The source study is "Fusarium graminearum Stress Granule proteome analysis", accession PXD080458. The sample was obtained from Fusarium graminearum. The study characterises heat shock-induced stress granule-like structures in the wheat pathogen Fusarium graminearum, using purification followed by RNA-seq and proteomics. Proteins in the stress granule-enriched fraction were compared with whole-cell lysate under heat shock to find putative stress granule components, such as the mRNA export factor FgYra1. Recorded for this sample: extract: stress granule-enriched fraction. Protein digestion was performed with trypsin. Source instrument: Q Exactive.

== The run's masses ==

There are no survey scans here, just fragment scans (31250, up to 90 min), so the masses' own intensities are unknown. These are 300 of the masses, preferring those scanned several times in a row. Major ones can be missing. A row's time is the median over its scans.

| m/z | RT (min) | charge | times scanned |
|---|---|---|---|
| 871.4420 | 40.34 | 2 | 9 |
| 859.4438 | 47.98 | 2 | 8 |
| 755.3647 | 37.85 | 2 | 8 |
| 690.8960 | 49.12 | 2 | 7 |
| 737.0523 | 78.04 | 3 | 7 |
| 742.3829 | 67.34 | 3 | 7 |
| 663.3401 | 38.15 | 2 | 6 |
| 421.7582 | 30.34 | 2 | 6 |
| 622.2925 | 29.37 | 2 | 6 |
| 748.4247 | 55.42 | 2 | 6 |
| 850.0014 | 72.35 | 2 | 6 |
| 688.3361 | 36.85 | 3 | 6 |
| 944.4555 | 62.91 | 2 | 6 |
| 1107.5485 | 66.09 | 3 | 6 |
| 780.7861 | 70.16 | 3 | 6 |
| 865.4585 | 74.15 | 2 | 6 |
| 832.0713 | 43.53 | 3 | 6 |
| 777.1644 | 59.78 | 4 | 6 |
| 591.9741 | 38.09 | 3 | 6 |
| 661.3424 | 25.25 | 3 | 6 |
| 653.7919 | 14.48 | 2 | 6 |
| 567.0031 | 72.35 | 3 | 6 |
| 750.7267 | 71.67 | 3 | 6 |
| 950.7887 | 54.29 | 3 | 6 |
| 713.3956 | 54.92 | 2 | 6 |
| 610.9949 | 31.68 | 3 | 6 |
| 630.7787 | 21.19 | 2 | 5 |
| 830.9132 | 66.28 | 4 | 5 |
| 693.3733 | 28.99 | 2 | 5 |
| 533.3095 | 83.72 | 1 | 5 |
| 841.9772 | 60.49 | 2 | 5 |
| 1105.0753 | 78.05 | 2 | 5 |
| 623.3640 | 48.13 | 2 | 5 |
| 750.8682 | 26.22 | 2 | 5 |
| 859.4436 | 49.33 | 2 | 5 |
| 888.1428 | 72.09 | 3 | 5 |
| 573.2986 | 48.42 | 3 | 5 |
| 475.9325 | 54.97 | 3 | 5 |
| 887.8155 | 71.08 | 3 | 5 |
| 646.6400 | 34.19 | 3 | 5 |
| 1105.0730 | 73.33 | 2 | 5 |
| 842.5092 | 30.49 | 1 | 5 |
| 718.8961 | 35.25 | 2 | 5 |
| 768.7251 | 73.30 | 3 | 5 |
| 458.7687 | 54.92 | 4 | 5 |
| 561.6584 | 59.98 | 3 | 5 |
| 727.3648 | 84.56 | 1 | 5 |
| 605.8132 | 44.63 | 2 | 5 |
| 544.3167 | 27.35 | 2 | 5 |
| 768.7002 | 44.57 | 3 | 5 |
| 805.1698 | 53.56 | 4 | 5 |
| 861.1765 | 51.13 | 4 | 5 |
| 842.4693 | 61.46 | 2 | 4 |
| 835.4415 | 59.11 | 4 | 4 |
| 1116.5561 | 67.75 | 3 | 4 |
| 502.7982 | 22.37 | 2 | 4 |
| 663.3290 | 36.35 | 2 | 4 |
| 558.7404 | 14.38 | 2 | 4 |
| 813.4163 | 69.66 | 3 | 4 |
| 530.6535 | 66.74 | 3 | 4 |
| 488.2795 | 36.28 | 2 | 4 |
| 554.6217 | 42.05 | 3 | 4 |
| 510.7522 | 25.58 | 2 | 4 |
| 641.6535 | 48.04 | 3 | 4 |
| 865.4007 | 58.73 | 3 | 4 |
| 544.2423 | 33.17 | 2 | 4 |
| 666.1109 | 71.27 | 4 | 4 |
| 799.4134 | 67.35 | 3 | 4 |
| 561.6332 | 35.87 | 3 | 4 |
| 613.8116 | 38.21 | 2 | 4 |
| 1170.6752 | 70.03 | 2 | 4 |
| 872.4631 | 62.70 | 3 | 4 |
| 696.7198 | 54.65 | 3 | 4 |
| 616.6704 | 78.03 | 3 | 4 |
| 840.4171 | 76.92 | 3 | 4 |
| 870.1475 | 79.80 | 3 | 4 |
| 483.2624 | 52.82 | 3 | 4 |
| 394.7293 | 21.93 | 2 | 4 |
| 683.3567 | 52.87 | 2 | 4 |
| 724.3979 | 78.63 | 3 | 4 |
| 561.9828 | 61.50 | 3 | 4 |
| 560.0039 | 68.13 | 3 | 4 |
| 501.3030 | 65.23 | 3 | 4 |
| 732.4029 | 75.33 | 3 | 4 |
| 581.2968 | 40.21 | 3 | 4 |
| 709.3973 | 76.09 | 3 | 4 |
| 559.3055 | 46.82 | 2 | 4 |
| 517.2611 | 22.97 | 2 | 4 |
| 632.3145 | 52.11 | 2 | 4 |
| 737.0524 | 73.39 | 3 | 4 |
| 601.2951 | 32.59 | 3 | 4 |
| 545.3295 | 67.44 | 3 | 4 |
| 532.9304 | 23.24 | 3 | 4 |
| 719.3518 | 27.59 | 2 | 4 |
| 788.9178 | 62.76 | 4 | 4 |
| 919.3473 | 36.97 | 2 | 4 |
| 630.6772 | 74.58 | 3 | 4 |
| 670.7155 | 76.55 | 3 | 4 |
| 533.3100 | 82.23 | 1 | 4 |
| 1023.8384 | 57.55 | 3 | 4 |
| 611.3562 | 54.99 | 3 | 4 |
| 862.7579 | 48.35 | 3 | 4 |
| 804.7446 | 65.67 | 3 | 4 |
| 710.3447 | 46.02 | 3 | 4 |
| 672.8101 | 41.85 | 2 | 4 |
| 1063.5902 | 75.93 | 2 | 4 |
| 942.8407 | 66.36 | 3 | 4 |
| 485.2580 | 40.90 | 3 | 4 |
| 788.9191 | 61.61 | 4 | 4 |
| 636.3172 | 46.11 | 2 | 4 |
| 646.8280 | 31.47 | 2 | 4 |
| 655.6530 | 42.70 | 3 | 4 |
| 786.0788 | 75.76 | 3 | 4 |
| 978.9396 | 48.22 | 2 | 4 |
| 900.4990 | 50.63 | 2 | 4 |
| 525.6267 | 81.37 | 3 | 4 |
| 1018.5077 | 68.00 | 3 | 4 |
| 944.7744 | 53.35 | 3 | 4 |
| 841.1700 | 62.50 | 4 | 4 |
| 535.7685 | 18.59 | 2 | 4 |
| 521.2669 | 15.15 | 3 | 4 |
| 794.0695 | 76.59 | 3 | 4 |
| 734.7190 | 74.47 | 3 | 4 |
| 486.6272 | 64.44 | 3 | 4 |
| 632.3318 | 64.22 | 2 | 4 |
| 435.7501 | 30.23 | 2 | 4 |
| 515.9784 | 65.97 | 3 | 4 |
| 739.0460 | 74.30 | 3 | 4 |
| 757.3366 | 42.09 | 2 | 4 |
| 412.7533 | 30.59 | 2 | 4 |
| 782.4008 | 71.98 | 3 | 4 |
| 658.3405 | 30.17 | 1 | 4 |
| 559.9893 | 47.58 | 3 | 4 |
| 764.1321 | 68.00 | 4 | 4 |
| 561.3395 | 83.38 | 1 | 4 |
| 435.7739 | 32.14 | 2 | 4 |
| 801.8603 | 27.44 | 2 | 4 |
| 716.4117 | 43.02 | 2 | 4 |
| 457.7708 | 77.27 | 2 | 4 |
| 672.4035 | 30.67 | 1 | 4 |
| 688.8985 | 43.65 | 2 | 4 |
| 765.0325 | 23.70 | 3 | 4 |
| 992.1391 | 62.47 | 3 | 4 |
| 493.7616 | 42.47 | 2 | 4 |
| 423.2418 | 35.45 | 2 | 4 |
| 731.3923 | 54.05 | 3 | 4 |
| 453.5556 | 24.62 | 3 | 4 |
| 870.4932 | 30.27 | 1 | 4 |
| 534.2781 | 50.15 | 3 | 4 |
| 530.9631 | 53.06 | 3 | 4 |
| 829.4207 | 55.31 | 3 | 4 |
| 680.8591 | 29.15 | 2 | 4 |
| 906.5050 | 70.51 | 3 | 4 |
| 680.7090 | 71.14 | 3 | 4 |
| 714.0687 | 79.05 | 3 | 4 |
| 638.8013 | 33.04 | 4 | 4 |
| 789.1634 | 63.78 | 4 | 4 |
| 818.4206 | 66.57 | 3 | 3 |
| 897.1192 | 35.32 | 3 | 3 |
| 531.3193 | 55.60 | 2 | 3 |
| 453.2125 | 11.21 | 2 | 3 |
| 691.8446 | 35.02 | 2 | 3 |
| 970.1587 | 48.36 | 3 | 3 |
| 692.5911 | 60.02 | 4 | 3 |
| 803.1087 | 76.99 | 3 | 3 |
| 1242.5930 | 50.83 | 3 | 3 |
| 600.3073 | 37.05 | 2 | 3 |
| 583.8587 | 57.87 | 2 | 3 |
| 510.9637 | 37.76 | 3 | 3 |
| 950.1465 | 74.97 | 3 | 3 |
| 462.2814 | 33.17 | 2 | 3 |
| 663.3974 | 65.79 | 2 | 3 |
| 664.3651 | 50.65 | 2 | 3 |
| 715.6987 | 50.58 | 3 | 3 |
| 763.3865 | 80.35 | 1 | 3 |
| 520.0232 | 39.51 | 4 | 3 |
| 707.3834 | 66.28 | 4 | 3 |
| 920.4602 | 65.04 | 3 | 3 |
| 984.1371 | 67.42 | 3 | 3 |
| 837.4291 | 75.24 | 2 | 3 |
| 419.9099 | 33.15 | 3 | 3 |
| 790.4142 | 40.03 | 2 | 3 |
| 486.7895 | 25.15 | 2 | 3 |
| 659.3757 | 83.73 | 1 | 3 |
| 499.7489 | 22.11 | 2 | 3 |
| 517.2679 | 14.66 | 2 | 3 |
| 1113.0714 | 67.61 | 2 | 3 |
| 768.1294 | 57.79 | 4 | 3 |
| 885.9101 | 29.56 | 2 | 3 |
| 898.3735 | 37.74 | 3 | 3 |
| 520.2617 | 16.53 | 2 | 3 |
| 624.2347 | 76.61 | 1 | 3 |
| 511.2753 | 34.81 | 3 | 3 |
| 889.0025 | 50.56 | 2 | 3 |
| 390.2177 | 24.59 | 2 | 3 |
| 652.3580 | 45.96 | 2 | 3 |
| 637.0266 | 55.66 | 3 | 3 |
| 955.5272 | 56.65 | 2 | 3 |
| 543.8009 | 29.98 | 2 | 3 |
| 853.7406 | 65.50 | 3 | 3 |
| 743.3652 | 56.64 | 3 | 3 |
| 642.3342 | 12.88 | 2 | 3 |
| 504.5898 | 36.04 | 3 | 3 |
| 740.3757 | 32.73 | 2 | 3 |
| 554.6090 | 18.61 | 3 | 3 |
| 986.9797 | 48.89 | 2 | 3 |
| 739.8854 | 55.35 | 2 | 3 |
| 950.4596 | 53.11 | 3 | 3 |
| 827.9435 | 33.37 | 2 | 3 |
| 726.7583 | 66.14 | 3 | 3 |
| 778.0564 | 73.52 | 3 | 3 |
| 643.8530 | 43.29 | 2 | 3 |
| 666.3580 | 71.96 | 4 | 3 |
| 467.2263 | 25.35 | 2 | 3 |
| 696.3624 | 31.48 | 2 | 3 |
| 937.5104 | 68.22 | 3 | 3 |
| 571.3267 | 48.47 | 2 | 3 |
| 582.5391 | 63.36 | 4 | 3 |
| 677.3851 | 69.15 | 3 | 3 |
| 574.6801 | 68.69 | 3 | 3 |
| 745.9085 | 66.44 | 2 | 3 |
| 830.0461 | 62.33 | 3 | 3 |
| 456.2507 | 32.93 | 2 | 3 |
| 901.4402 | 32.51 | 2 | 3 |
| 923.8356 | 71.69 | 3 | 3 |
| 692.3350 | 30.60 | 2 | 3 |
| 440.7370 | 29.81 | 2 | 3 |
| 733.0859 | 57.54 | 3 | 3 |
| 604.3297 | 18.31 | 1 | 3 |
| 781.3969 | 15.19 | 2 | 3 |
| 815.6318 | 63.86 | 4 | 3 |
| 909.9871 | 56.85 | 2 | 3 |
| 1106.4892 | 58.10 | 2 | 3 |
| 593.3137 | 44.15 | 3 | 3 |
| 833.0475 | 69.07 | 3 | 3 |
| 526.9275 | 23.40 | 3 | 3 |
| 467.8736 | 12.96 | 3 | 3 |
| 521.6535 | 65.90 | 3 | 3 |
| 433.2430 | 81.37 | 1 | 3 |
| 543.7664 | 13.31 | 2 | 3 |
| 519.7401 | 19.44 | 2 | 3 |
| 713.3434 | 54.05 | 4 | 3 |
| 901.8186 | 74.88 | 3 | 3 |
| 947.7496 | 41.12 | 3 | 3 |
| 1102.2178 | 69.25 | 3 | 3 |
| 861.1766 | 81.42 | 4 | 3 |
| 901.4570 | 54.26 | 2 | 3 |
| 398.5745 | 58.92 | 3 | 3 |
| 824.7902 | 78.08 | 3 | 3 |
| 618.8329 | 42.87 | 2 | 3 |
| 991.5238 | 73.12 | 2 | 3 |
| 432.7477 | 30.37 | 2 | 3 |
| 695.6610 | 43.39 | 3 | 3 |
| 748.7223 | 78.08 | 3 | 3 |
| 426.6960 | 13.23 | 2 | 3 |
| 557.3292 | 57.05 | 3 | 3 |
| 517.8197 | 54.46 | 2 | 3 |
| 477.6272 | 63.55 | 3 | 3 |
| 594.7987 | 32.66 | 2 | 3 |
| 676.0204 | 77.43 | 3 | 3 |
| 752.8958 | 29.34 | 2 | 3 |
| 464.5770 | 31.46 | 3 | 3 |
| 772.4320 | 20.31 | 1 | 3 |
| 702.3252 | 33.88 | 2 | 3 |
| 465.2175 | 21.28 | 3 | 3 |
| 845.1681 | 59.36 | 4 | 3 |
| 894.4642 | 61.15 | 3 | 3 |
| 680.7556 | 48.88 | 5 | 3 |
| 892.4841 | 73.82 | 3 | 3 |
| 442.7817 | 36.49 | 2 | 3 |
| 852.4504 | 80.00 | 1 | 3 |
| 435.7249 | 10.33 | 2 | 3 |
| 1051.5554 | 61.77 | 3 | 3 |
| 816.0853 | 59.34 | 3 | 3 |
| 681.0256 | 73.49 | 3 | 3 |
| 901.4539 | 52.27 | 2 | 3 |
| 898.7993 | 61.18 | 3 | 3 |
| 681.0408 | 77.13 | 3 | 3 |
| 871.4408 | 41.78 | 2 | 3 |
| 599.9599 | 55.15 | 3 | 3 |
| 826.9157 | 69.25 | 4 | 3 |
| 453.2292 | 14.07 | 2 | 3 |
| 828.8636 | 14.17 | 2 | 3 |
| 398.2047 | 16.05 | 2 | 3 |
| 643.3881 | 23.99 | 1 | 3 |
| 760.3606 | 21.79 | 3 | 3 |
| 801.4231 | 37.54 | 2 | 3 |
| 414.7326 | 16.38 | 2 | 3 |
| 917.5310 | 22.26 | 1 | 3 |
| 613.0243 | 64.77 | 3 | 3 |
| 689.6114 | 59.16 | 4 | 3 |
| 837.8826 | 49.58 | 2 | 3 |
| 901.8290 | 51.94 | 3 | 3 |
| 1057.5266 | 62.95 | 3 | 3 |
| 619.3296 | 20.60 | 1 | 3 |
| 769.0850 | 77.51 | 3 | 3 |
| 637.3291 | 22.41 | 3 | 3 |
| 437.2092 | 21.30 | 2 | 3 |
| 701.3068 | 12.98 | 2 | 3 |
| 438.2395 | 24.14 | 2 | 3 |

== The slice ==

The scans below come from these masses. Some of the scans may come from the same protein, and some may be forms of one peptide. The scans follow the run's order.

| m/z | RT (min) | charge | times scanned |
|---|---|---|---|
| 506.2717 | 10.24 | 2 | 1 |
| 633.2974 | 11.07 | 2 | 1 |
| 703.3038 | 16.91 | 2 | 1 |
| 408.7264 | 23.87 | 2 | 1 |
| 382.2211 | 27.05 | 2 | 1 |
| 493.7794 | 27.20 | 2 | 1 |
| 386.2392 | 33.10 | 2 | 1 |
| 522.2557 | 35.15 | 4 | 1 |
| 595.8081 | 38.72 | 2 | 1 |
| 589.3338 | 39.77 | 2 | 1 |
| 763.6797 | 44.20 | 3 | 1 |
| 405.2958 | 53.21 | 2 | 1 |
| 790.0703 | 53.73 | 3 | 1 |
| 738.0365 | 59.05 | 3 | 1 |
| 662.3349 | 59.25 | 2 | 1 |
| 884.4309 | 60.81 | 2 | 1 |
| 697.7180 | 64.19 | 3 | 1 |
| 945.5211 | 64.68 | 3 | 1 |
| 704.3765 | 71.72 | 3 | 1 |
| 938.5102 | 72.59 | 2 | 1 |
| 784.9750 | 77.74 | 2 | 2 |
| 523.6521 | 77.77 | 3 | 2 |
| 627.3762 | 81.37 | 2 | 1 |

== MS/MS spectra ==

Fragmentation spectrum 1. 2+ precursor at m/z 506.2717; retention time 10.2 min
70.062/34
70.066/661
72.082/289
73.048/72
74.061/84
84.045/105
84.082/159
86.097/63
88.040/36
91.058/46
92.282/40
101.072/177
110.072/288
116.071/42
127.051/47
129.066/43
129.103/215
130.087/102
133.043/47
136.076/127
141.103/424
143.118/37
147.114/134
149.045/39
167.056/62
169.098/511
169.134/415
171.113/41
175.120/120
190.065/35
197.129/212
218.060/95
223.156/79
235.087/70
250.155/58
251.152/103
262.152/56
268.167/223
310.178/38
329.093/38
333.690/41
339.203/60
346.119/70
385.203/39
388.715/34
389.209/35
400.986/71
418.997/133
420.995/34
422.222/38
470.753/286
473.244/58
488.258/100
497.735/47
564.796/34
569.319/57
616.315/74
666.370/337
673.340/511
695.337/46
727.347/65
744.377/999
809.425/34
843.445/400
Interpreted peaks:
175.120: y1 +R
488.258: y4 +QNA
616.315: y5 +Q
673.340: y6 +G
744.377: y7 +A
843.445: y8 +V
422.222: y8++
470.753: y9++ +P
169.098: b2 +AP
268.167: b3 +V
339.203: b4 +A
727.347: y7-NH3
250.155: b3-H2O
141.103: a2
129.066: int. AG
143.118: int. VA-CO
169.134: int. PV-CO
171.113: int. VA
197.129: int. PV
70.066: imm P
72.082: imm V
84.045: imm Q-NH3
101.072: imm Q
Candidate peptides:
#1 APVAGQQNAR	high, 99%

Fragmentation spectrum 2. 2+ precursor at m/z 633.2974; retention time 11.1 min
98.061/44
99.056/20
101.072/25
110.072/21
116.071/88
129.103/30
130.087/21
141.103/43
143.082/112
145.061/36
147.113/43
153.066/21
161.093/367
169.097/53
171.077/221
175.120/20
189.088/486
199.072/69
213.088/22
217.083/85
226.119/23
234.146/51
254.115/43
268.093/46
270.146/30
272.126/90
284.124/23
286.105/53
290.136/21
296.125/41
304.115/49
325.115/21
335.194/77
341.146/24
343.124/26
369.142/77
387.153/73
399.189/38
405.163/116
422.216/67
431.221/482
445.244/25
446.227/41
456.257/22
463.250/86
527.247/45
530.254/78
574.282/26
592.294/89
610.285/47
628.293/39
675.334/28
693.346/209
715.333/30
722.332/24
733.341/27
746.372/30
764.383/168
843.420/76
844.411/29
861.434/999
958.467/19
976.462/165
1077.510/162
Interpreted peaks:
147.113: y1 +K
234.146: y2 +S
335.194: y3 +T
463.250: y4 +Q
592.294: y5 +E
693.346: y6 +T
764.383: y7 +A
861.434: y8 +P
431.221: y8++
976.462: y9 +D
1077.510: y10 +T
189.088: b2 +TS
290.136: b3 +T
405.163: b4 +D
129.103: y1-H2O
130.087: y1-NH3
445.244: y4-H2O
446.227: y4-NH3
574.282: y5-H2O
675.334: y6-H2O
746.372: y7-H2O
843.420: y8-H2O
844.411: y8-NH3
422.216: y8-H2O++
530.254: y10-H2O++
171.077: b2-H2O
272.126: b3-H2O
387.153: b4-H2O
161.093: a2
141.103: int. PA-CO
169.097: int. PA
199.072: int. TD-H2O
213.088: int. DP
217.083: int. TD
270.146: int. PAT
284.124: int. DPA
286.105: int. STD-H2O
304.115: int. STD
399.189: int. PATE
527.247: int. PATEQ
628.293: int. PATEQT
101.072: imm Q
Candidate peptides:
#1 TSTDPATEQTSK	high, 99%

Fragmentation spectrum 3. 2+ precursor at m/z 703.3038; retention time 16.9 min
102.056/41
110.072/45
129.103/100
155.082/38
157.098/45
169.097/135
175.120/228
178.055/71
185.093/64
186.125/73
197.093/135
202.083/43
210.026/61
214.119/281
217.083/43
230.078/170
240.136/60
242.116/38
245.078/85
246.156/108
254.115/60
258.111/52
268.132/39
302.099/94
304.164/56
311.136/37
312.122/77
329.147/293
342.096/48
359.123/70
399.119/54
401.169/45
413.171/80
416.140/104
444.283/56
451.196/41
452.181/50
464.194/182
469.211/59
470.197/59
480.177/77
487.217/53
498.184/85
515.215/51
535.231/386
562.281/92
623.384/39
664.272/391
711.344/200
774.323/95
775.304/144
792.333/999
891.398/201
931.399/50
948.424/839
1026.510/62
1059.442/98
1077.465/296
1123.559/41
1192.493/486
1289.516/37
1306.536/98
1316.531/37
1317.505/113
Interpreted peaks:
175.120: y1 +R
304.164: y2 +E
464.194: y3 +C(cam)
535.231: y4 +A
664.272: y5 +E
792.333: y6 +Q
891.398: y7 +V
948.424: y8 +G
1077.465: y9 +E
1192.493: y10 +D
1306.536: y11 +N
214.119: b2 +VN
329.147: b3 +D
515.215: b5 +EG
774.323: y6-H2O
775.304: y6-NH3
931.399: y8-NH3
1289.516: y11-NH3
197.093: b2-NH3
311.136: b3-H2O
312.122: b3-NH3
498.184: b5-NH3
186.125: a2
487.217: a5
129.103: int. GV-CO
157.098: int. GV
202.083: int. ND-CO
217.083: int. DE-CO
230.078: int. ND
245.078: int. DE
258.111: int. QE
302.099: int. DEG
359.123: int. NDE
401.169: int. DEGV
416.140: int. NDEG
102.056: imm E
Candidate peptides:
#1 VNDEGVQEAC(cam)ER	high, 99%

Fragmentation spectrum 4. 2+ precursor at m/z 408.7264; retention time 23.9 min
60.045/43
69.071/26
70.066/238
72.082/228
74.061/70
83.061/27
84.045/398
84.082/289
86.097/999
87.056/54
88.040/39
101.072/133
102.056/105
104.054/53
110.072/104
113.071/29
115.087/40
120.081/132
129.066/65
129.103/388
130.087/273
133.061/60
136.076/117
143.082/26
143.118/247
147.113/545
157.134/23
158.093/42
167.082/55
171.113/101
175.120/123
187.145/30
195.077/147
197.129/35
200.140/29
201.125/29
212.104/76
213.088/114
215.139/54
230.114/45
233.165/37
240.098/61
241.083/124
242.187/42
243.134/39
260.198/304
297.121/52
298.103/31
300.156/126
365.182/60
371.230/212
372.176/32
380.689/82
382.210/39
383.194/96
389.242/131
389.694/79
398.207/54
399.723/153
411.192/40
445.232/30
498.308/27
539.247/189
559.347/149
Interpreted peaks:
147.113: y1 +K
260.198: y2 +I
389.242: y3 +E
559.347: y5 +GI
129.103: y1-H2O
130.087: y1-NH3
242.187: y2-H2O
371.230: y3-H2O
240.098: b2-H2O
241.083: b2-NH3
297.121: b3-H2O
298.103: b3-NH3
411.192: b4-NH3
539.247: b5-H2O
101.072: a1
230.114: a2
399.723: precursor-H2O++
143.118: int. GI-CO
171.113: int. GI
215.139: int. IE-CO
243.134: int. IE
300.156: int. EGI
84.045: imm E-H2O
84.082: imm K-NH3
86.097: imm L/I
102.056: imm E
Candidate peptides:
#1 QEGIEIK	high, 99%

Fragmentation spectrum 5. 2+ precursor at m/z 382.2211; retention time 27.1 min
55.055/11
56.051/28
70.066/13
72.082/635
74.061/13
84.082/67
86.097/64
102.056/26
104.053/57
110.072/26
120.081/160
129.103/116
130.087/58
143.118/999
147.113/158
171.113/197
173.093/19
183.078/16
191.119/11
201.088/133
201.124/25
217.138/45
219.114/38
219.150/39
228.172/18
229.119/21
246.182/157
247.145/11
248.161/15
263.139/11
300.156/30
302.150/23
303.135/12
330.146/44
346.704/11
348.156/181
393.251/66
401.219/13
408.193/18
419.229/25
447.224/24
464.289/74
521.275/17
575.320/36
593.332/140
Interpreted peaks:
147.113: y1 +K
246.182: y2 +V
393.251: y3 +F
464.289: y4 +A
593.332: y5 +E
346.704: y6++ +V
171.113: b2 +AV
300.156: b3 +E
129.103: y1-H2O
130.087: y1-NH3
228.172: y2-H2O
575.320: y5-H2O
143.118: a2
173.093: int. EA-CO
183.078: int. EA-H2O
191.119: int. AF-CO
201.088: int. EA
201.124: int. VE-CO
219.114: int. AF
219.150: int. FV-CO
229.119: int. VE
247.145: int. FV
330.146: int. EAF-H2O
348.156: int. EAF
447.224: int. VEAF
72.082: imm V
84.082: imm K-NH3
102.056: imm E
120.081: imm F
Candidate peptides:
#1 AVEAFVK	high, 99%

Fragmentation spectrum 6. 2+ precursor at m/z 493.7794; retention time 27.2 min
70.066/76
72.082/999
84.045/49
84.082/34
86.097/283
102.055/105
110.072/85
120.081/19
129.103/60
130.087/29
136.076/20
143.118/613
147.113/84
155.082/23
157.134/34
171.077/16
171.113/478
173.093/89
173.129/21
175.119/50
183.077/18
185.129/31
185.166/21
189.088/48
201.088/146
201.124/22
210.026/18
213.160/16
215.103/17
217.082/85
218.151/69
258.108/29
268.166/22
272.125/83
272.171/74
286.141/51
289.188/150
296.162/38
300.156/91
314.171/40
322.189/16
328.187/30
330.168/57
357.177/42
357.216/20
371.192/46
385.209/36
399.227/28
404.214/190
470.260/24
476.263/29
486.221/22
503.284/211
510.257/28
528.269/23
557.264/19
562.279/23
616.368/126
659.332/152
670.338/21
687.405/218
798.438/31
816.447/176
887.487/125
Interpreted peaks:
147.113: y1 +K
218.151: y2 +A
289.188: y3 +A
404.214: y4 +D
503.284: y5 +V
616.368: y6 +I
687.405: y7 +A
816.447: y8 +E
887.487: y9 +A
171.113: b2 +VA
300.156: b3 +E
371.192: b4 +A
129.103: y1-H2O
130.087: y1-NH3
201.124: y2-NH3
798.438: y8-H2O
143.118: a2
157.134: int. AI-CO
173.093: int. AE-CO
183.077: int. AE-H2O
185.129: int. AI
185.166: int. IV-CO
201.088: int. AE
213.160: int. IV
215.103: int. VD
258.108: int. DAA
272.125: int. AEA
286.141: int. VDA
296.162: int. EAI-H2O
314.171: int. EAI
328.187: int. IVD
357.177: int. VDAA
385.209: int. AEAI
399.227: int. AIVD
72.082: imm V
84.045: imm E-H2O
84.082: imm K-NH3
86.097: imm L/I
102.055: imm E
Candidate peptides:
#1 VAEAIVDAAK	high, 99%

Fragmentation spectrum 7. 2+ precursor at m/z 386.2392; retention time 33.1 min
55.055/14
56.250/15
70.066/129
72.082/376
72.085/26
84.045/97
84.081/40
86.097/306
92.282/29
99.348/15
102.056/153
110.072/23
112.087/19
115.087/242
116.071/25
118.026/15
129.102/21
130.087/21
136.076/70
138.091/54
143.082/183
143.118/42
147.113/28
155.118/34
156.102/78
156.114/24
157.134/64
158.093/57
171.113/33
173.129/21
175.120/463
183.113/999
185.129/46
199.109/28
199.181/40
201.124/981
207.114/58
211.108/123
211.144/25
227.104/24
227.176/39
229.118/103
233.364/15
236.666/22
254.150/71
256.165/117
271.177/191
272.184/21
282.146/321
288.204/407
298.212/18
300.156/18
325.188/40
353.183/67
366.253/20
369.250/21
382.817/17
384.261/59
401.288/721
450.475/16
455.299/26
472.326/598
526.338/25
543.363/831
Interpreted peaks:
175.120: y1 +R
288.204: y2 +L
401.288: y3 +L
472.326: y4 +A
236.666: y4++
543.363: y5 +A
272.184: y5++
229.118: b2 +EV
300.156: b3 +A
158.093: y1-NH3
271.177: y2-NH3
384.261: y3-NH3
455.299: y4-NH3
526.338: y5-NH3
211.108: b2-H2O
282.146: b3-H2O
353.183: b4-H2O
102.056: a1
201.124: a2
115.087: int. AA-CO
143.082: int. AA
143.118: int. VA-CO
157.134: int. AL-CO
171.113: int. VA
185.129: int. AL
199.181: int. LL-CO
227.176: int. LL
256.165: int. AAL
298.212: int. ALL
369.250: int. AALL
72.082: imm V
84.045: imm E-H2O
86.097: imm L/I
112.087: imm R-NH3
Candidate peptides:
#1 EVAALLR	high, 99%

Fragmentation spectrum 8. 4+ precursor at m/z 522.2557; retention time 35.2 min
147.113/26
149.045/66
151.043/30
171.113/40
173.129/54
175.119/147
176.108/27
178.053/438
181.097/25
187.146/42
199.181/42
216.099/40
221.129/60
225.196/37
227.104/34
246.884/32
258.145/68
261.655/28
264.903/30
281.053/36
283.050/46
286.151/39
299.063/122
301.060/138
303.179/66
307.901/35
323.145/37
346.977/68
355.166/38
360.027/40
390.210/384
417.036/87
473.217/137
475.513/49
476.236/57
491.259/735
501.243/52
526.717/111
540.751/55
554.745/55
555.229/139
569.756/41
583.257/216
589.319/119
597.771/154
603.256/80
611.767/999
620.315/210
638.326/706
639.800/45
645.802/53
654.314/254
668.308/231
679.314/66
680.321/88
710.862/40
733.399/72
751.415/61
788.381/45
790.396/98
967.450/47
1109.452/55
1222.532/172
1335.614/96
Interpreted peaks:
175.119: y1 +R
303.179: y2 +Q
390.210: y3 +S
491.259: y4 +T
638.326: y5 +F
751.415: y6 +I
171.113: b2 +IG
679.314: b6
473.217: b8++ +HE
554.745: b9++ +Y
583.257: b10++ +G
1222.532: b11 +G
611.767: b11++
1335.614: b12 +L
668.308: b12++
286.151: y2-NH3
620.315: y5-H2O
733.399: y6-H2O
603.256: b11-NH3++
216.099: int. SQ
Candidate peptides:
#1 IGNQEHHEYGGLIFTSQR	high, 99%

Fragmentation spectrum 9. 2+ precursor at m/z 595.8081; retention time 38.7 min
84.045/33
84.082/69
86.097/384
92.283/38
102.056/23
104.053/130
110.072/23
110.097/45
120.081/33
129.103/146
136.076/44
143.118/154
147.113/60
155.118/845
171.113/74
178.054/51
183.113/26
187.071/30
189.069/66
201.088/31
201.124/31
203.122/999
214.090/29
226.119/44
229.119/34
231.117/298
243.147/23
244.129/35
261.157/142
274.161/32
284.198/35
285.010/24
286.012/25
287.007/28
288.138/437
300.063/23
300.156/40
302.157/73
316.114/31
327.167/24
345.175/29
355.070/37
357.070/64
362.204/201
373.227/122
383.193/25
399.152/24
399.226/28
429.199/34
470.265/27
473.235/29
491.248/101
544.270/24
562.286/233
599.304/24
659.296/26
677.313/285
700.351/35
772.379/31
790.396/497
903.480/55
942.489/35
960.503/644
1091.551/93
Interpreted peaks:
147.113: y1 +K
261.157: y2 +N
362.204: y3 +T
491.248: y4 +E
562.286: y5 +A
677.313: y6 +D
790.396: y7 +L
903.480: y8 +I
960.503: y9 +G
1091.551: y10 +M
231.117: b2 +VM
288.138: b3 +G
129.103: y1-H2O
243.147: y2-H2O
244.129: y2-NH3
345.175: y3-NH3
473.235: y4-H2O
544.270: y5-H2O
659.296: y6-H2O
772.379: y7-H2O
942.489: y9-H2O
203.122: a2
143.118: int. GI-CO
171.113: int. GI
187.071: int. DA
189.069: int. MG
201.088: int. AE
201.124: int. LD-CO
229.119: int. LD
284.198: int. GIL
300.156: int. LDA
302.157: int. MGI
316.114: int. DAE
399.226: int. GILD
429.199: int. LDAE
84.045: imm E-H2O
84.082: imm K-NH3
86.097: imm L/I
102.056: imm E
104.053: imm M
Candidate peptides:
#1 VMGILDAETNK	high, 99%

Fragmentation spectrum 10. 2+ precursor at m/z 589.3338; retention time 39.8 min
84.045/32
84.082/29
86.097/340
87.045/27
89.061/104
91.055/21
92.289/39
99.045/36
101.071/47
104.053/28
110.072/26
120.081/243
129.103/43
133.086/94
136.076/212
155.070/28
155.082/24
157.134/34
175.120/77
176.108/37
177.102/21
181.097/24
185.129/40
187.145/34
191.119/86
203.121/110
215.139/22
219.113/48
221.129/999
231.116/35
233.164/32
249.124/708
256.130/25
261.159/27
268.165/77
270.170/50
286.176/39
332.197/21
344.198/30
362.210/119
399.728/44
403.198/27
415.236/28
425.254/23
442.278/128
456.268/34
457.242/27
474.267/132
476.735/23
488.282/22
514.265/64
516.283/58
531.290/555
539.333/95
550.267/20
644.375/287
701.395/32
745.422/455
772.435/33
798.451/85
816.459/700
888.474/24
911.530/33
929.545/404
Interpreted peaks:
175.120: y1 +R
474.267: y4 +PTT
531.290: y5 +G
644.375: y6 +I
745.422: y7 +T
816.459: y8 +A
929.545: y9 +I
249.124: b2 +TF
362.210: b3 +I
457.242: y4-NH3
514.265: y5-NH3
798.451: y8-H2O
399.728: y8-H2O++
911.530: y9-H2O
456.268: y9-H2O++
231.116: b2-H2O
344.198: b3-H2O
415.236: b4-H2O
516.283: b5-H2O
221.129: a2
155.082: int. GP
157.134: int. IA-CO
185.129: int. IA
187.145: int. TI-CO
215.139: int. TI
233.164: int. FI-CO
256.130: int. GPT
261.159: int. FI
268.165: int. IGP
286.176: int. IAT
332.197: int. FIA
86.097: imm L/I
120.081: imm F
Candidate peptides:
#1 TFIATIGPTTR	high, 99%

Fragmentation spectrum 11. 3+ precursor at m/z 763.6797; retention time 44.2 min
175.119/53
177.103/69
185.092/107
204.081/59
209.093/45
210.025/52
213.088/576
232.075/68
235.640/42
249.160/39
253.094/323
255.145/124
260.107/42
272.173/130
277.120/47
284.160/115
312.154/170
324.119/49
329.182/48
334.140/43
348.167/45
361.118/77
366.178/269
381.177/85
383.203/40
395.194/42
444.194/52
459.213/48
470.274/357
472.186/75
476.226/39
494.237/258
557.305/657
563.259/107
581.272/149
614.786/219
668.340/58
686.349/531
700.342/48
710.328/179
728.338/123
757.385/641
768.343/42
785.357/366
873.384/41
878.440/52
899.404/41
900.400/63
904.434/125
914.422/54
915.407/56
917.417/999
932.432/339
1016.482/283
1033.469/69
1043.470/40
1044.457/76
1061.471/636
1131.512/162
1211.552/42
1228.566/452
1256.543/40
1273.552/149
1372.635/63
Interpreted peaks:
175.119: y1 +R
272.173: y2 +P
470.274: y4 +PT
235.640: y4++
557.305: y5 +S
686.349: y6 +E
757.385: y7 +A
917.417: y8 +C(cam)
459.213: y8++
1016.482: y9 +V
1131.512: y10 +D
1228.566: y11 +P
614.786: y11++
253.094: b2 +DH
366.178: b3 +L
494.237: b4 +Q
581.272: b5 +S
728.338: b6 +F
785.357: b7 +G
932.432: b8 +F
1061.471: b9 +E
1273.552: b11 +PD
255.145: y2-NH3
668.340: y6-H2O
899.404: y8-H2O
348.167: b3-H2O
476.226: b4-H2O
563.259: b5-H2O
710.328: b6-H2O
914.422: b8-H2O
915.407: b8-NH3
1043.470: b9-H2O
700.342: a6
904.434: a8
1033.469: a9
185.092: int. SP
204.081: int. C(cam)A-CO
213.088: int. PD
232.075: int. C(cam)A
260.107: int. VC(cam)
277.120: int. FE
312.154: int. PDV
329.182: int. LQS
334.140: int. GFE
361.118: int. C(cam)AE
472.186: int. PDVC(cam)
Candidate peptides:
#1 DHLQSFGFEPDVC(cam)AESPTPR	high, 99%

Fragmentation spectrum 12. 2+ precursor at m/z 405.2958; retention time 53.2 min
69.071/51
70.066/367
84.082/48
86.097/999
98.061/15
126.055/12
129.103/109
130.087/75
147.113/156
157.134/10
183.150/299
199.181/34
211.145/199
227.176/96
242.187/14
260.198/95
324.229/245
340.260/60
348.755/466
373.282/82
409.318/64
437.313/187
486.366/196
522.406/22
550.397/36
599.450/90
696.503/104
Interpreted peaks:
147.113: y1 +K
260.198: y2 +L
373.282: y3 +L
486.366: y4 +L
599.450: y5 +I
696.503: y6 +P
348.755: y6++
211.145: b2 +IP
324.229: b3 +I
437.313: b4 +L
550.397: b5 +L
129.103: y1-H2O
130.087: y1-NH3
242.187: y2-H2O
183.150: a2
409.318: a4
522.406: a5
199.181: int. IL-CO
227.176: int. IL
340.260: int. ILL
70.066: imm P
84.082: imm K-NH3
86.097: imm L/I
Candidate peptides:
#1 IPILLLK	high, 99%

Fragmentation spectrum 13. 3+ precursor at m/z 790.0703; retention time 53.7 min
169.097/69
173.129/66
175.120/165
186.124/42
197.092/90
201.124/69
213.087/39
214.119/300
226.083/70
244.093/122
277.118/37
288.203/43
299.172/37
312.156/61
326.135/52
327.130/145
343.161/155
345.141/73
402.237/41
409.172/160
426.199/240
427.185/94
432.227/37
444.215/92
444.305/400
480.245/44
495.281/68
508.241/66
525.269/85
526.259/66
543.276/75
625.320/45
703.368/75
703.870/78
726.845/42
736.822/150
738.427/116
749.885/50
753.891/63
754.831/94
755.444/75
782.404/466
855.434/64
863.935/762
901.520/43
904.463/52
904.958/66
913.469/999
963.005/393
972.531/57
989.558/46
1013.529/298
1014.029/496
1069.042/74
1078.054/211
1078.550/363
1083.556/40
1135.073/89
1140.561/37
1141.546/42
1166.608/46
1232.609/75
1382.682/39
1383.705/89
Interpreted peaks:
175.120: y1 +R
444.305: y3 +LR
989.558: y8
495.281: y8++
625.320: y10++ +ME
703.368: y12++ +GV
753.891: y13++ +T
782.404: y14++ +G
863.935: y15++ +Y
913.469: y16++ +V
963.005: y17++ +V
1013.529: y18++ +T
1078.054: y19++ +E
1135.073: y20++ +N
214.119: b2 +VN
343.161: b3 +E
444.215: b4 +T
543.276: b5 +V
738.427: y6-NH3
972.531: y8-NH3
904.463: y16-H2O++
904.958: y16-NH3++
1069.042: y19-H2O++
197.092: b2-NH3
326.135: b3-NH3
426.199: b4-H2O
427.185: b4-NH3
525.269: b5-H2O
1232.609: b12-H2O
186.124: a2
173.129: int. TV-CO
201.124: int. TV
226.083: int. NE-H2O
244.093: int. NE
312.156: int. PVD
327.130: int. NET-H2O
345.141: int. NET
703.870: y12++ M+1
1014.029: y18++ M+1
1078.550: y19++ M+1
Candidate peptides:
#1 VNETVVYGTGVMESFPVDLRR	high, 99%

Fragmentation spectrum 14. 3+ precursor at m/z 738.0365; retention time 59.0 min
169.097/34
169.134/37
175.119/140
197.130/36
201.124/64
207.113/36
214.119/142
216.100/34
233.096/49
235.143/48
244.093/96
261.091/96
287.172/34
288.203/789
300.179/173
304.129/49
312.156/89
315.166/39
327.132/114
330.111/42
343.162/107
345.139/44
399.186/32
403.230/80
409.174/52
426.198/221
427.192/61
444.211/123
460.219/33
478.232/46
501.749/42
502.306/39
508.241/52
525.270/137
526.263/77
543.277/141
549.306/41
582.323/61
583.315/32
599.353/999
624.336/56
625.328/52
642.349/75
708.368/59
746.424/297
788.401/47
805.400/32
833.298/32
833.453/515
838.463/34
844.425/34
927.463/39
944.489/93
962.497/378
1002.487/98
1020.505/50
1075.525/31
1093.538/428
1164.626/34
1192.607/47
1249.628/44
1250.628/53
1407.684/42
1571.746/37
Compared with scan 13, this peptide measures about 156.10 Da lighter. Recurring here: that scan's b2, b3, b4, b5 and y1. Moved by the same mass: that scan's y3 to 288.203 (y2 here), y8 to 833.453 (y7 here).
Interpreted peaks:
175.119: y1 +R
288.203: y2 +L
403.230: y3 +D
599.353: y5 +PV
300.179: y5++
746.424: y6 +F
833.453: y7 +S
962.497: y8 +E
1093.538: y9 +M
1192.607: y10 +V
1249.628: y11 +G
1407.684: y13 +GT
214.119: b2 +VN
343.162: b3 +E
444.211: b4 +T
543.277: b5 +V
642.349: b6 +V
1020.505: b10
582.323: y5-NH3
944.489: y8-H2O
1075.525: y9-H2O
426.198: b4-H2O
525.270: b5-H2O
624.336: b6-H2O
844.425: b8-H2O
1002.487: b10-H2O
315.166: a3
169.134: int. PV-CO
197.130: int. PV
201.124: int. TV
216.100: int. GTG
233.096: int. ME-CO
244.093: int. NE
261.091: int. ME
312.156: int. PVD
327.132: int. NET-H2O
345.139: int. NET
1250.628: y11 M+1
Candidate peptides:
#1 VNETVVYGTGVMESFPVDLR	high, 99%

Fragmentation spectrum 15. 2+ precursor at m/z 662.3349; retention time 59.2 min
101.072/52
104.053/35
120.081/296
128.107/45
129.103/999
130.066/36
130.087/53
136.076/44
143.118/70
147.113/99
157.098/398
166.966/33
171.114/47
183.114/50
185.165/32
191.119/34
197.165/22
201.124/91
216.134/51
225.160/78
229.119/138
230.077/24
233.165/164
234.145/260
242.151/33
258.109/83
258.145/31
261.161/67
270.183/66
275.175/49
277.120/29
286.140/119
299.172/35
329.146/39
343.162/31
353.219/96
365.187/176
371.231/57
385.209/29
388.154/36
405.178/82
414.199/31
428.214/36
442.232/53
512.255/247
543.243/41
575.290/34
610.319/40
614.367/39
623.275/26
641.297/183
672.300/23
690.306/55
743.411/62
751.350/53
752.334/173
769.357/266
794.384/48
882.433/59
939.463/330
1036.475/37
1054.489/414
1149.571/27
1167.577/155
Interpreted peaks:
147.113: y1 +K
234.145: y2 +S
365.187: y3 +M
512.255: y4 +F
641.297: y5 +E
769.357: y6 +Q
882.433: y7 +I
939.463: y8 +G
1054.489: y9 +D
1167.577: y10 +L
157.098: b2 +GV
270.183: b3 +L
385.209: b4 +D
442.232: b5 +G
130.087: y1-NH3
216.134: y2-H2O
751.350: y6-H2O
752.334: y6-NH3
1036.475: y9-H2O
1149.571: y10-H2O
575.290: y10-H2O++
129.103: a2
143.118: int. GI-CO
171.114: int. GI
201.124: int. LD-CO
229.119: int. LD
242.151: int. IQ
258.109: int. QE
277.120: int. EF
286.140: int. LDG
299.172: int. GIQ
405.178: int. QEF
414.199: int. DGIQ
428.214: int. GIQE
101.072: imm Q
104.053: imm M
120.081: imm F
Candidate peptides:
#1 GVLDGIQEFMSK	high, 99%

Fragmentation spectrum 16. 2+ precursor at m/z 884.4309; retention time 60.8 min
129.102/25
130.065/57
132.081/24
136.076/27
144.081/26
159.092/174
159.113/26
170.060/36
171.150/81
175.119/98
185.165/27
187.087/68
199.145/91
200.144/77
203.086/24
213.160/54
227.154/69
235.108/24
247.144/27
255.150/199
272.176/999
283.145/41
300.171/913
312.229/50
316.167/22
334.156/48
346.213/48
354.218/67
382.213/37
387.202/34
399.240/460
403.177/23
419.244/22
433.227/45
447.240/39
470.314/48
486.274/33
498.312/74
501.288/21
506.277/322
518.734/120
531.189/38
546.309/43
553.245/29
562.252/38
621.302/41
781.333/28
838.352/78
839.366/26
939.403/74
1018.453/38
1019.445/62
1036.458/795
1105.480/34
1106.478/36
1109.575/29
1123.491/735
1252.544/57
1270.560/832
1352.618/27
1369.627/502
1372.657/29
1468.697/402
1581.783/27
Interpreted peaks:
175.119: y1 +R
419.244: y3 +ML
506.277: y4 +S
621.302: y5 +D
781.333: y6 +C(cam)
838.352: y7 +G
939.403: y8 +T
1036.458: y9 +P
518.734: y9++
1123.491: y10 +S
562.252: y10++
1270.560: y11 +F
1369.627: y12 +V
1468.697: y13 +V
1581.783: y14 +I
300.171: b2 +WI
399.240: b3 +V
498.312: b4 +V
1018.453: y9-H2O
1105.480: y10-H2O
553.245: y10-H2O++
1252.544: y11-H2O
272.176: a2
470.314: a4
171.150: int. VV-CO
185.165: int. IV-CO
199.145: int. VV
213.160: int. IV
235.108: int. FS
247.144: int. VF
312.229: int. IVV
346.213: int. VVF
531.189: int. PTGC(cam)D
159.092: imm W
1106.478: y10-H2O M+1
Candidate peptides:
#1 WIVVFSPTGC(cam)DSMLR	high, 99%

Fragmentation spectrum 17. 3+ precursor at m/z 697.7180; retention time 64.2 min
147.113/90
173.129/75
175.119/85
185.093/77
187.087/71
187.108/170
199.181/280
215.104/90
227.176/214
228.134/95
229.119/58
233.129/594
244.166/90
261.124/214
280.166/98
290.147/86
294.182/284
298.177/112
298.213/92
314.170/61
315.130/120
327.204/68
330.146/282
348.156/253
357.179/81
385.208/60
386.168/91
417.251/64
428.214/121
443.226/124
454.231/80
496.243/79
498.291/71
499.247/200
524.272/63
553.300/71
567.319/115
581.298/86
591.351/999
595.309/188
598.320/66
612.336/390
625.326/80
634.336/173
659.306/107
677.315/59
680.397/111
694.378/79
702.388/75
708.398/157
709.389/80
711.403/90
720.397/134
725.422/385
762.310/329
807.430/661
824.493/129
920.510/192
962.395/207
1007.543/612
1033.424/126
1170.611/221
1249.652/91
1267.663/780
Interpreted peaks:
147.113: y1 +K
294.182: y2 +F
591.351: y5 +PSI
720.397: y6 +E
807.430: y7 +S
920.510: y8 +L
1007.543: y9 +S
1170.611: y10 +Y
1267.663: y11 +P
634.336: y11++
227.176: b2 +LL
298.213: b3 +A
498.291: b5 +AE
612.336: b6 +N
725.422: b7 +L
824.493: b8 +V
702.388: y6-H2O
1249.652: y11-H2O
625.326: y11-H2O++
595.309: b6-NH3
708.398: b7-NH3
199.181: a2
185.093: int. PS
228.134: int. NL
233.129: int. PY-CO
261.124: int. PY
280.166: int. PSI-H2O
298.177: int. PSI
315.130: int. AEN
327.204: int. NLV
330.146: int. PYS-H2O
348.156: int. PYS
357.179: int. ENL
385.208: int. LAAE
386.168: int. AAEN
428.214: int. AENL
677.315: int. PYSLSE
Candidate peptides:
#1 LLAAENLVPYSLSEPSIFK	high, 99%

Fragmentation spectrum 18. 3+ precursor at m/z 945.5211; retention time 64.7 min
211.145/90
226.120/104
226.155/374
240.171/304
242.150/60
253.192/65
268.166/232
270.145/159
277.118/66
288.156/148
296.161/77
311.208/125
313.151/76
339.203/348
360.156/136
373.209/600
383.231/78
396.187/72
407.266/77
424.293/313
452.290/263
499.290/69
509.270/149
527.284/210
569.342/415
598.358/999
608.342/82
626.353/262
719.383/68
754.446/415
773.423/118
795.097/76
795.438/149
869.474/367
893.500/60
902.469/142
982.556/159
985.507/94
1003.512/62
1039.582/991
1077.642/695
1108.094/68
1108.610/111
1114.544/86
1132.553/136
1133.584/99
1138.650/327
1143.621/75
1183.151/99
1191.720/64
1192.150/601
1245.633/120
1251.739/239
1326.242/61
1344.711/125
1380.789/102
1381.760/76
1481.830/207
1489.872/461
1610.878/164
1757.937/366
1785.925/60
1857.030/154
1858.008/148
Interpreted peaks:
373.209: y3 +PEK
598.358: y5 +PK
754.446: y7 +GV
869.474: y8 +D
982.556: y9 +I
1039.582: y10 +G
1138.650: y11 +V
1251.739: y12 +L
1380.789: y13 +E
1481.830: y14 +T
1610.878: y15 +E
1757.937: y16 +F
1857.030: y17 +V
1108.094: y21++
1143.621: y22++ +A
1192.150: y23++ +P
242.150: b3 +AIG
339.203: b4 +P
452.290: b5 +I
1077.642: b12
1344.711: b27++
1183.151: y23-H2O++
311.208: a4
424.293: a5
211.145: int. PI
226.120: int. PAG
226.155: int. PK
268.166: int. IGP
277.118: int. FE
313.151: int. PAGS
527.284: int. PAGSTL
Candidate peptides:
#1 AIGPIPAGSTLVFETELVGIDGVPKPEK	high, 99%

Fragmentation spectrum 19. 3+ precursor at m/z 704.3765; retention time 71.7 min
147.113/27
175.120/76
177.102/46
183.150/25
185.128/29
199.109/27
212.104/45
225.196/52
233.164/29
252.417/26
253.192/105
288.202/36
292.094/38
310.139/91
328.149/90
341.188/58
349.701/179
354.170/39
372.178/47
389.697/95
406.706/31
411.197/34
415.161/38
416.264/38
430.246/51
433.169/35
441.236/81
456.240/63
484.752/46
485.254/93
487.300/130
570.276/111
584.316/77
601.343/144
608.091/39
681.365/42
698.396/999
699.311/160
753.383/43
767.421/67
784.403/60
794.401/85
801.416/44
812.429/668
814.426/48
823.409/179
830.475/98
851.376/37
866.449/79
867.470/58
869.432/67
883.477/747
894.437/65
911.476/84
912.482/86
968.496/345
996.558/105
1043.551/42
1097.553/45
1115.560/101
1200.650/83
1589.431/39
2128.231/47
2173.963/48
Interpreted peaks:
175.120: y1 +R
288.202: y2 +I
416.264: y3 +Q
487.300: y4 +A
601.343: y5 +N
698.396: y6 +P
349.701: y6++
812.429: y7 +N
883.477: y8 +A
996.558: y9 +I
1200.650: y11 +GF
199.109: b2 +PT
328.149: b3 +E
441.236: b4 +L
570.276: b5 +E
699.311: b6 +E
911.476: b8 +LV
968.496: b9 +G
1115.560: b10 +F
584.316: y5-NH3
681.365: y6-NH3
341.188: y6-NH3++
866.449: y8-NH3
310.139: b3-H2O
794.401: b7-H2O
1097.553: b10-H2O
185.128: int. IA
212.104: int. NP
354.170: int. ELE-H2O
372.178: int. ELE
411.197: int. PNAQ
912.482: b8 M+1
Candidate peptides:
#1 PTELEELVGFIANPNAQIR	high, 99%

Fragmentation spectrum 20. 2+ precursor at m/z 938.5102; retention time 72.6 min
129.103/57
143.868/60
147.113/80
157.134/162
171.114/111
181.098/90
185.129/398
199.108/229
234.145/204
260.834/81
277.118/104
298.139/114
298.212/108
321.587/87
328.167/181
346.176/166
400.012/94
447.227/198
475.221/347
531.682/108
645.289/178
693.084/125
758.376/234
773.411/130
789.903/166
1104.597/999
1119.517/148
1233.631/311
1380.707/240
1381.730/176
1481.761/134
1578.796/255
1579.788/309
Interpreted peaks: none
Candidate peptides: unidentified

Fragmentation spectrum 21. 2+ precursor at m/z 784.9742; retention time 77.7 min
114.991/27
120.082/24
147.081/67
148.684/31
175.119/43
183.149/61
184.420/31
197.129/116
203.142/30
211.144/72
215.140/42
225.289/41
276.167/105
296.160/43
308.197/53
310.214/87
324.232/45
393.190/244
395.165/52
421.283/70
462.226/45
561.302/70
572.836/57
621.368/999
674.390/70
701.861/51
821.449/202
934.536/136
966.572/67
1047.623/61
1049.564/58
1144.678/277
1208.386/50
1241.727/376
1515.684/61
Interpreted peaks:
175.119: y1 +R
276.167: y2 +T
462.226: y4 +GE
561.302: y5 +V
674.390: y6 +L
821.449: y7 +F
934.536: y8 +L
1047.623: y9 +L
1144.678: y10 +P
572.836: y10++
1241.727: y11 +P
621.368: y11++
215.140: b2 +LT
197.129: b2-H2O
310.214: b3-H2O
183.149: int. LP-CO
211.144: int. LP
308.197: int. LPP
324.232: int. PLL
421.283: int. LPPL
120.082: imm F
Candidate peptides:
#1 LTLPPLLFLVGETR	high, 99%

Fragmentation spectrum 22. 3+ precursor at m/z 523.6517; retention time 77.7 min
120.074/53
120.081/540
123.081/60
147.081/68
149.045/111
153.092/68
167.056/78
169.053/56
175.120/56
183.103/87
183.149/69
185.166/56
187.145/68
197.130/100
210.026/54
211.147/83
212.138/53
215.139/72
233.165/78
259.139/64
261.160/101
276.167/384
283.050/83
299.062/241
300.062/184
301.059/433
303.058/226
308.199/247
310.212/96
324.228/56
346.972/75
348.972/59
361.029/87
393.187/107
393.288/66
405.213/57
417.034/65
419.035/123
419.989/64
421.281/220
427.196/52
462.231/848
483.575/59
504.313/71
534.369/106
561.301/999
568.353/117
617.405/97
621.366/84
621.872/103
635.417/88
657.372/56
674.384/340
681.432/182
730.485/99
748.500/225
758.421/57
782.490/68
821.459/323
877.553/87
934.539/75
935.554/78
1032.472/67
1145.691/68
The same neutral mass as scan 21, in a different charge state and at about the same time. Recurring here: that scan's y1, y2, y4, y5, y6, y7, y8 and y11++.
Interpreted peaks:
175.120: y1 +R
276.167: y2 +T
405.213: y3 +E
462.231: y4 +G
561.301: y5 +V
674.384: y6 +L
821.459: y7 +F
934.539: y8 +L
621.366: y11++ +PPL
215.139: b2 +LT
635.417: b6
748.500: b7 +L
259.139: y2-NH3
197.130: b2-H2O
310.212: b3-H2O
504.313: b5-H2O
617.405: b6-H2O
730.485: b7-H2O
877.553: b8-H2O
187.145: a2
183.149: int. LP-CO
211.147: int. LP
233.165: int. LF-CO
261.160: int. LF
308.199: int. LPP
324.228: int. PLL
421.281: int. LPPL
568.353: int. PPLLF
681.432: int. PPLLFL
120.081: imm F
621.872: y11++ M+1
Candidate peptides:
#1 LTLPPLLFLVGETR	high, 99%

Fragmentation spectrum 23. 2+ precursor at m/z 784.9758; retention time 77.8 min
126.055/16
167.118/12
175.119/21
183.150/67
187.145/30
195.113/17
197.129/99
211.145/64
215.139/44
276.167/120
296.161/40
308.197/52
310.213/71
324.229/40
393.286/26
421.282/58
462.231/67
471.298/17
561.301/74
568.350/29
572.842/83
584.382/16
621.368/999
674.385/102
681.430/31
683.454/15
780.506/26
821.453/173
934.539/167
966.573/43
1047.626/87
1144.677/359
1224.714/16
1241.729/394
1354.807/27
The same precursor as scan 21 and at about the same time. Shared peaks include scan 21's y6, y7, y8, y9, y10, y10++, y11 and y11++.
Interpreted peaks:
175.119: y1 +R
276.167: y2 +T
462.231: y4 +GE
561.301: y5 +V
674.385: y6 +L
821.453: y7 +F
934.539: y8 +L
1047.626: y9 +L
1144.677: y10 +P
572.842: y10++
1241.729: y11 +P
621.368: y11++
1354.807: y12 +L
215.139: b2 +LT
197.129: b2-H2O
310.213: b3-H2O
187.145: a2
167.118: int. PP-CO
183.150: int. LP-CO
195.113: int. PP
211.145: int. LP
308.197: int. LPP
324.229: int. PLL
421.282: int. LPPL
471.298: int. PLLF
568.350: int. PPLLF
584.382: int. PLLFL
681.430: int. PPLLFL
683.454: int. PLLFLV
Candidate peptides:
#1 LTLPPLLFLVGETR	high, 99%

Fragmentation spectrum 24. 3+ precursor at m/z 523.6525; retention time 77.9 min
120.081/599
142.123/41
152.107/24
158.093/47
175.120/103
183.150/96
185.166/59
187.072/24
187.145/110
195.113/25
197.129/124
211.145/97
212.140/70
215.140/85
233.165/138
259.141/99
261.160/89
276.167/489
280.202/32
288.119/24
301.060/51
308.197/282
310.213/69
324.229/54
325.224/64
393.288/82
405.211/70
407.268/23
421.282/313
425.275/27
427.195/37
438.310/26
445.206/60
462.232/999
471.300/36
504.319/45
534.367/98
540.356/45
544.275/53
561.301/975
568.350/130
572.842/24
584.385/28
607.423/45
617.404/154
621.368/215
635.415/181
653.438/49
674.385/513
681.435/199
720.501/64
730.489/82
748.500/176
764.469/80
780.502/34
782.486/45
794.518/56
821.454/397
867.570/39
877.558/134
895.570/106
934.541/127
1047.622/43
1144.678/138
The same neutral mass as scan 23, in a different charge state and at about the same time. The peaks in common include that scan's y5, y6, y7, y8, y9, y10, y10++ and y11++.
Interpreted peaks:
175.120: y1 +R
276.167: y2 +T
405.211: y3 +E
462.232: y4 +G
561.301: y5 +V
674.385: y6 +L
821.454: y7 +F
934.541: y8 +L
1047.622: y9 +L
1144.678: y10 +P
572.842: y10++
621.368: y11++ +P
215.140: b2 +LT
425.275: b4 +LP
635.415: b6 +PL
748.500: b7 +L
895.570: b8 +F
158.093: y1-NH3
259.141: y2-NH3
445.206: y4-NH3
544.275: y5-NH3
197.129: b2-H2O
310.213: b3-H2O
407.268: b4-H2O
504.319: b5-H2O
617.404: b6-H2O
730.489: b7-H2O
877.558: b8-H2O
187.145: a2
607.423: a6
720.501: a7
867.570: a8
183.150: int. LP-CO
187.072: int. GE
195.113: int. PP
211.145: int. LP
233.165: int. LF-CO
261.160: int. LF
288.119: int. GET
308.197: int. LPP
324.229: int. PLL
421.282: int. LPPL
471.300: int. PLLF
568.350: int. PPLLF
584.385: int. PLLFL
681.435: int. PPLLFL
120.081: imm F
Candidate peptides:
#1 LTLPPLLFLVGETR	high, 99%

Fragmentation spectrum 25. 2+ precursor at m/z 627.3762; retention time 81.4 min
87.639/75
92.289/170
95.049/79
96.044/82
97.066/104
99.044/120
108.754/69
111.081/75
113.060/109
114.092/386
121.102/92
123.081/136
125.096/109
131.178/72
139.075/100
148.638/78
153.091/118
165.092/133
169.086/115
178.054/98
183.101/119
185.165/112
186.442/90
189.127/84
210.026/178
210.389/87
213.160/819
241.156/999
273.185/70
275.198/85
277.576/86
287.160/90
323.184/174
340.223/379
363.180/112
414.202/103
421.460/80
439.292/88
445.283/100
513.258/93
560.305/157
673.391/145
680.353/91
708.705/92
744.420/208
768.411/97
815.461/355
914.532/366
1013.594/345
Interpreted peaks: none
Candidate peptides: unidentified

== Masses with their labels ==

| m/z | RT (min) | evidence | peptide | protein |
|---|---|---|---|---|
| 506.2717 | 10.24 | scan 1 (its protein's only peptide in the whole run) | APVAGQQNAR | 26S proteasome regulatory subunit RPN2 (A0A8H3K9Z5) (rests on one peptide) |
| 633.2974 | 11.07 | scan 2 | TSTDPATEQTSK | Tetrapyrrole biosynthesis uroporphyrinogen III synthase domain-containing protein (A0A2H3GIJ2) |
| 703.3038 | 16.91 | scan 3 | VNDEGVQEAC(cam)ER | Protein HGH1 homolog (A0A2H3HAF9) |
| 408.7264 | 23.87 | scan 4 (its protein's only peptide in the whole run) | QEGIEIK | Uricase (A0A2H3GMH2) (rests on one peptide) |
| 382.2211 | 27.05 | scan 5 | AVEAFVK | Tetrapyrrole biosynthesis uroporphyrinogen III synthase domain-containing protein (A0A2H3GIJ2) |
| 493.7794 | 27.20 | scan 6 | VAEAIVDAAK | FPR2 |
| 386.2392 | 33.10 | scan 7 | EVAALLR | Tetrapyrrole biosynthesis uroporphyrinogen III synthase domain-containing protein (A0A2H3GIJ2) |
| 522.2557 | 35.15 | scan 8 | IGNQEHHEYGGLIFTSQR | Tetrapyrrole biosynthesis uroporphyrinogen III synthase domain-containing protein (A0A2H3GIJ2) |
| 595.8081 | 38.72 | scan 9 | VMGILDAETNK | Tetrapyrrole biosynthesis uroporphyrinogen III synthase domain-containing protein (A0A2H3GIJ2) |
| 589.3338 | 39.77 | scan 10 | TFIATIGPTTR | Tetrapyrrole biosynthesis uroporphyrinogen III synthase domain-containing protein (A0A2H3GIJ2) |
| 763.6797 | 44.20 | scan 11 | DHLQSFGFEPDVC(cam)AESPTPR | Tetrapyrrole biosynthesis uroporphyrinogen III synthase domain-containing protein (A0A2H3GIJ2) |
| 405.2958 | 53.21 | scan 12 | IPILLLK | Tetrapyrrole biosynthesis uroporphyrinogen III synthase domain-containing protein (A0A2H3GIJ2) |
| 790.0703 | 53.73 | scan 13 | VNETVVYGTGVMESFPVDLRR | Tetrapyrrole biosynthesis uroporphyrinogen III synthase domain-containing protein (A0A2H3GIJ2) |
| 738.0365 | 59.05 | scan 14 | VNETVVYGTGVMESFPVDLR | Tetrapyrrole biosynthesis uroporphyrinogen III synthase domain-containing protein (A0A2H3GIJ2) |
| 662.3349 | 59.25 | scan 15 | GVLDGIQEFMSK | Tetrapyrrole biosynthesis uroporphyrinogen III synthase domain-containing protein (A0A2H3GIJ2) |
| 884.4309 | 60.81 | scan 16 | WIVVFSPTGC(cam)DSMLR | Tetrapyrrole biosynthesis uroporphyrinogen III synthase domain-containing protein (A0A2H3GIJ2) |
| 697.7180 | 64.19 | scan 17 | LLAAENLVPYSLSEPSIFK | Protein HGH1 homolog (A0A2H3HAF9) |
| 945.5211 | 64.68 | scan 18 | AIGPIPAGSTLVFETELVGIDGVPKPEK | FPR2 |
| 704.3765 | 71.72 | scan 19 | PTELEELVGFIANPNAQIR | Protein HGH1 homolog (A0A2H3HAF9) |
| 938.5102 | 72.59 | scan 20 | unassigned | - |
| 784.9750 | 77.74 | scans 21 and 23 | LTLPPLLFLVGETR | Tetrapyrrole biosynthesis uroporphyrinogen III synthase domain-containing protein (A0A2H3GIJ2) |
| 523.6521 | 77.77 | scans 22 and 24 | LTLPPLLFLVGETR | Tetrapyrrole biosynthesis uroporphyrinogen III synthase domain-containing protein (A0A2H3GIJ2) |
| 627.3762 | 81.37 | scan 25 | unassigned | - |

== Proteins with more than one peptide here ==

- Scans 2, 5, 7, 8, 9, 10, 11, 12, 13, 14, 15, 16, 21, 22, 23 and 24: 13 peptides of Tetrapyrrole biosynthesis uroporphyrinogen III synthase domain-containing protein (FUG_LOCUS356387, A0A2H3GIJ2, Gibberella zeae). These scans cover residues 2-20, 62-68, 72-96, 174-187, 208-228, 240-265 and 276-318 of its 322 residues.
- Scans 3, 17 and 19: 3 peptides of Protein HGH1 homolog (FUG_LOCUS337044, A0A2H3HAF9, Gibberella zeae). These scans cover residues 2-39 and 313-324 of its 373 residues.
- Scans 6 and 18: 2 peptides of FK506-binding protein 2 (FPR2, Q4IN00, Gibberella zeae). These scans cover residues 107-134 and 168-177 of its 195 residues.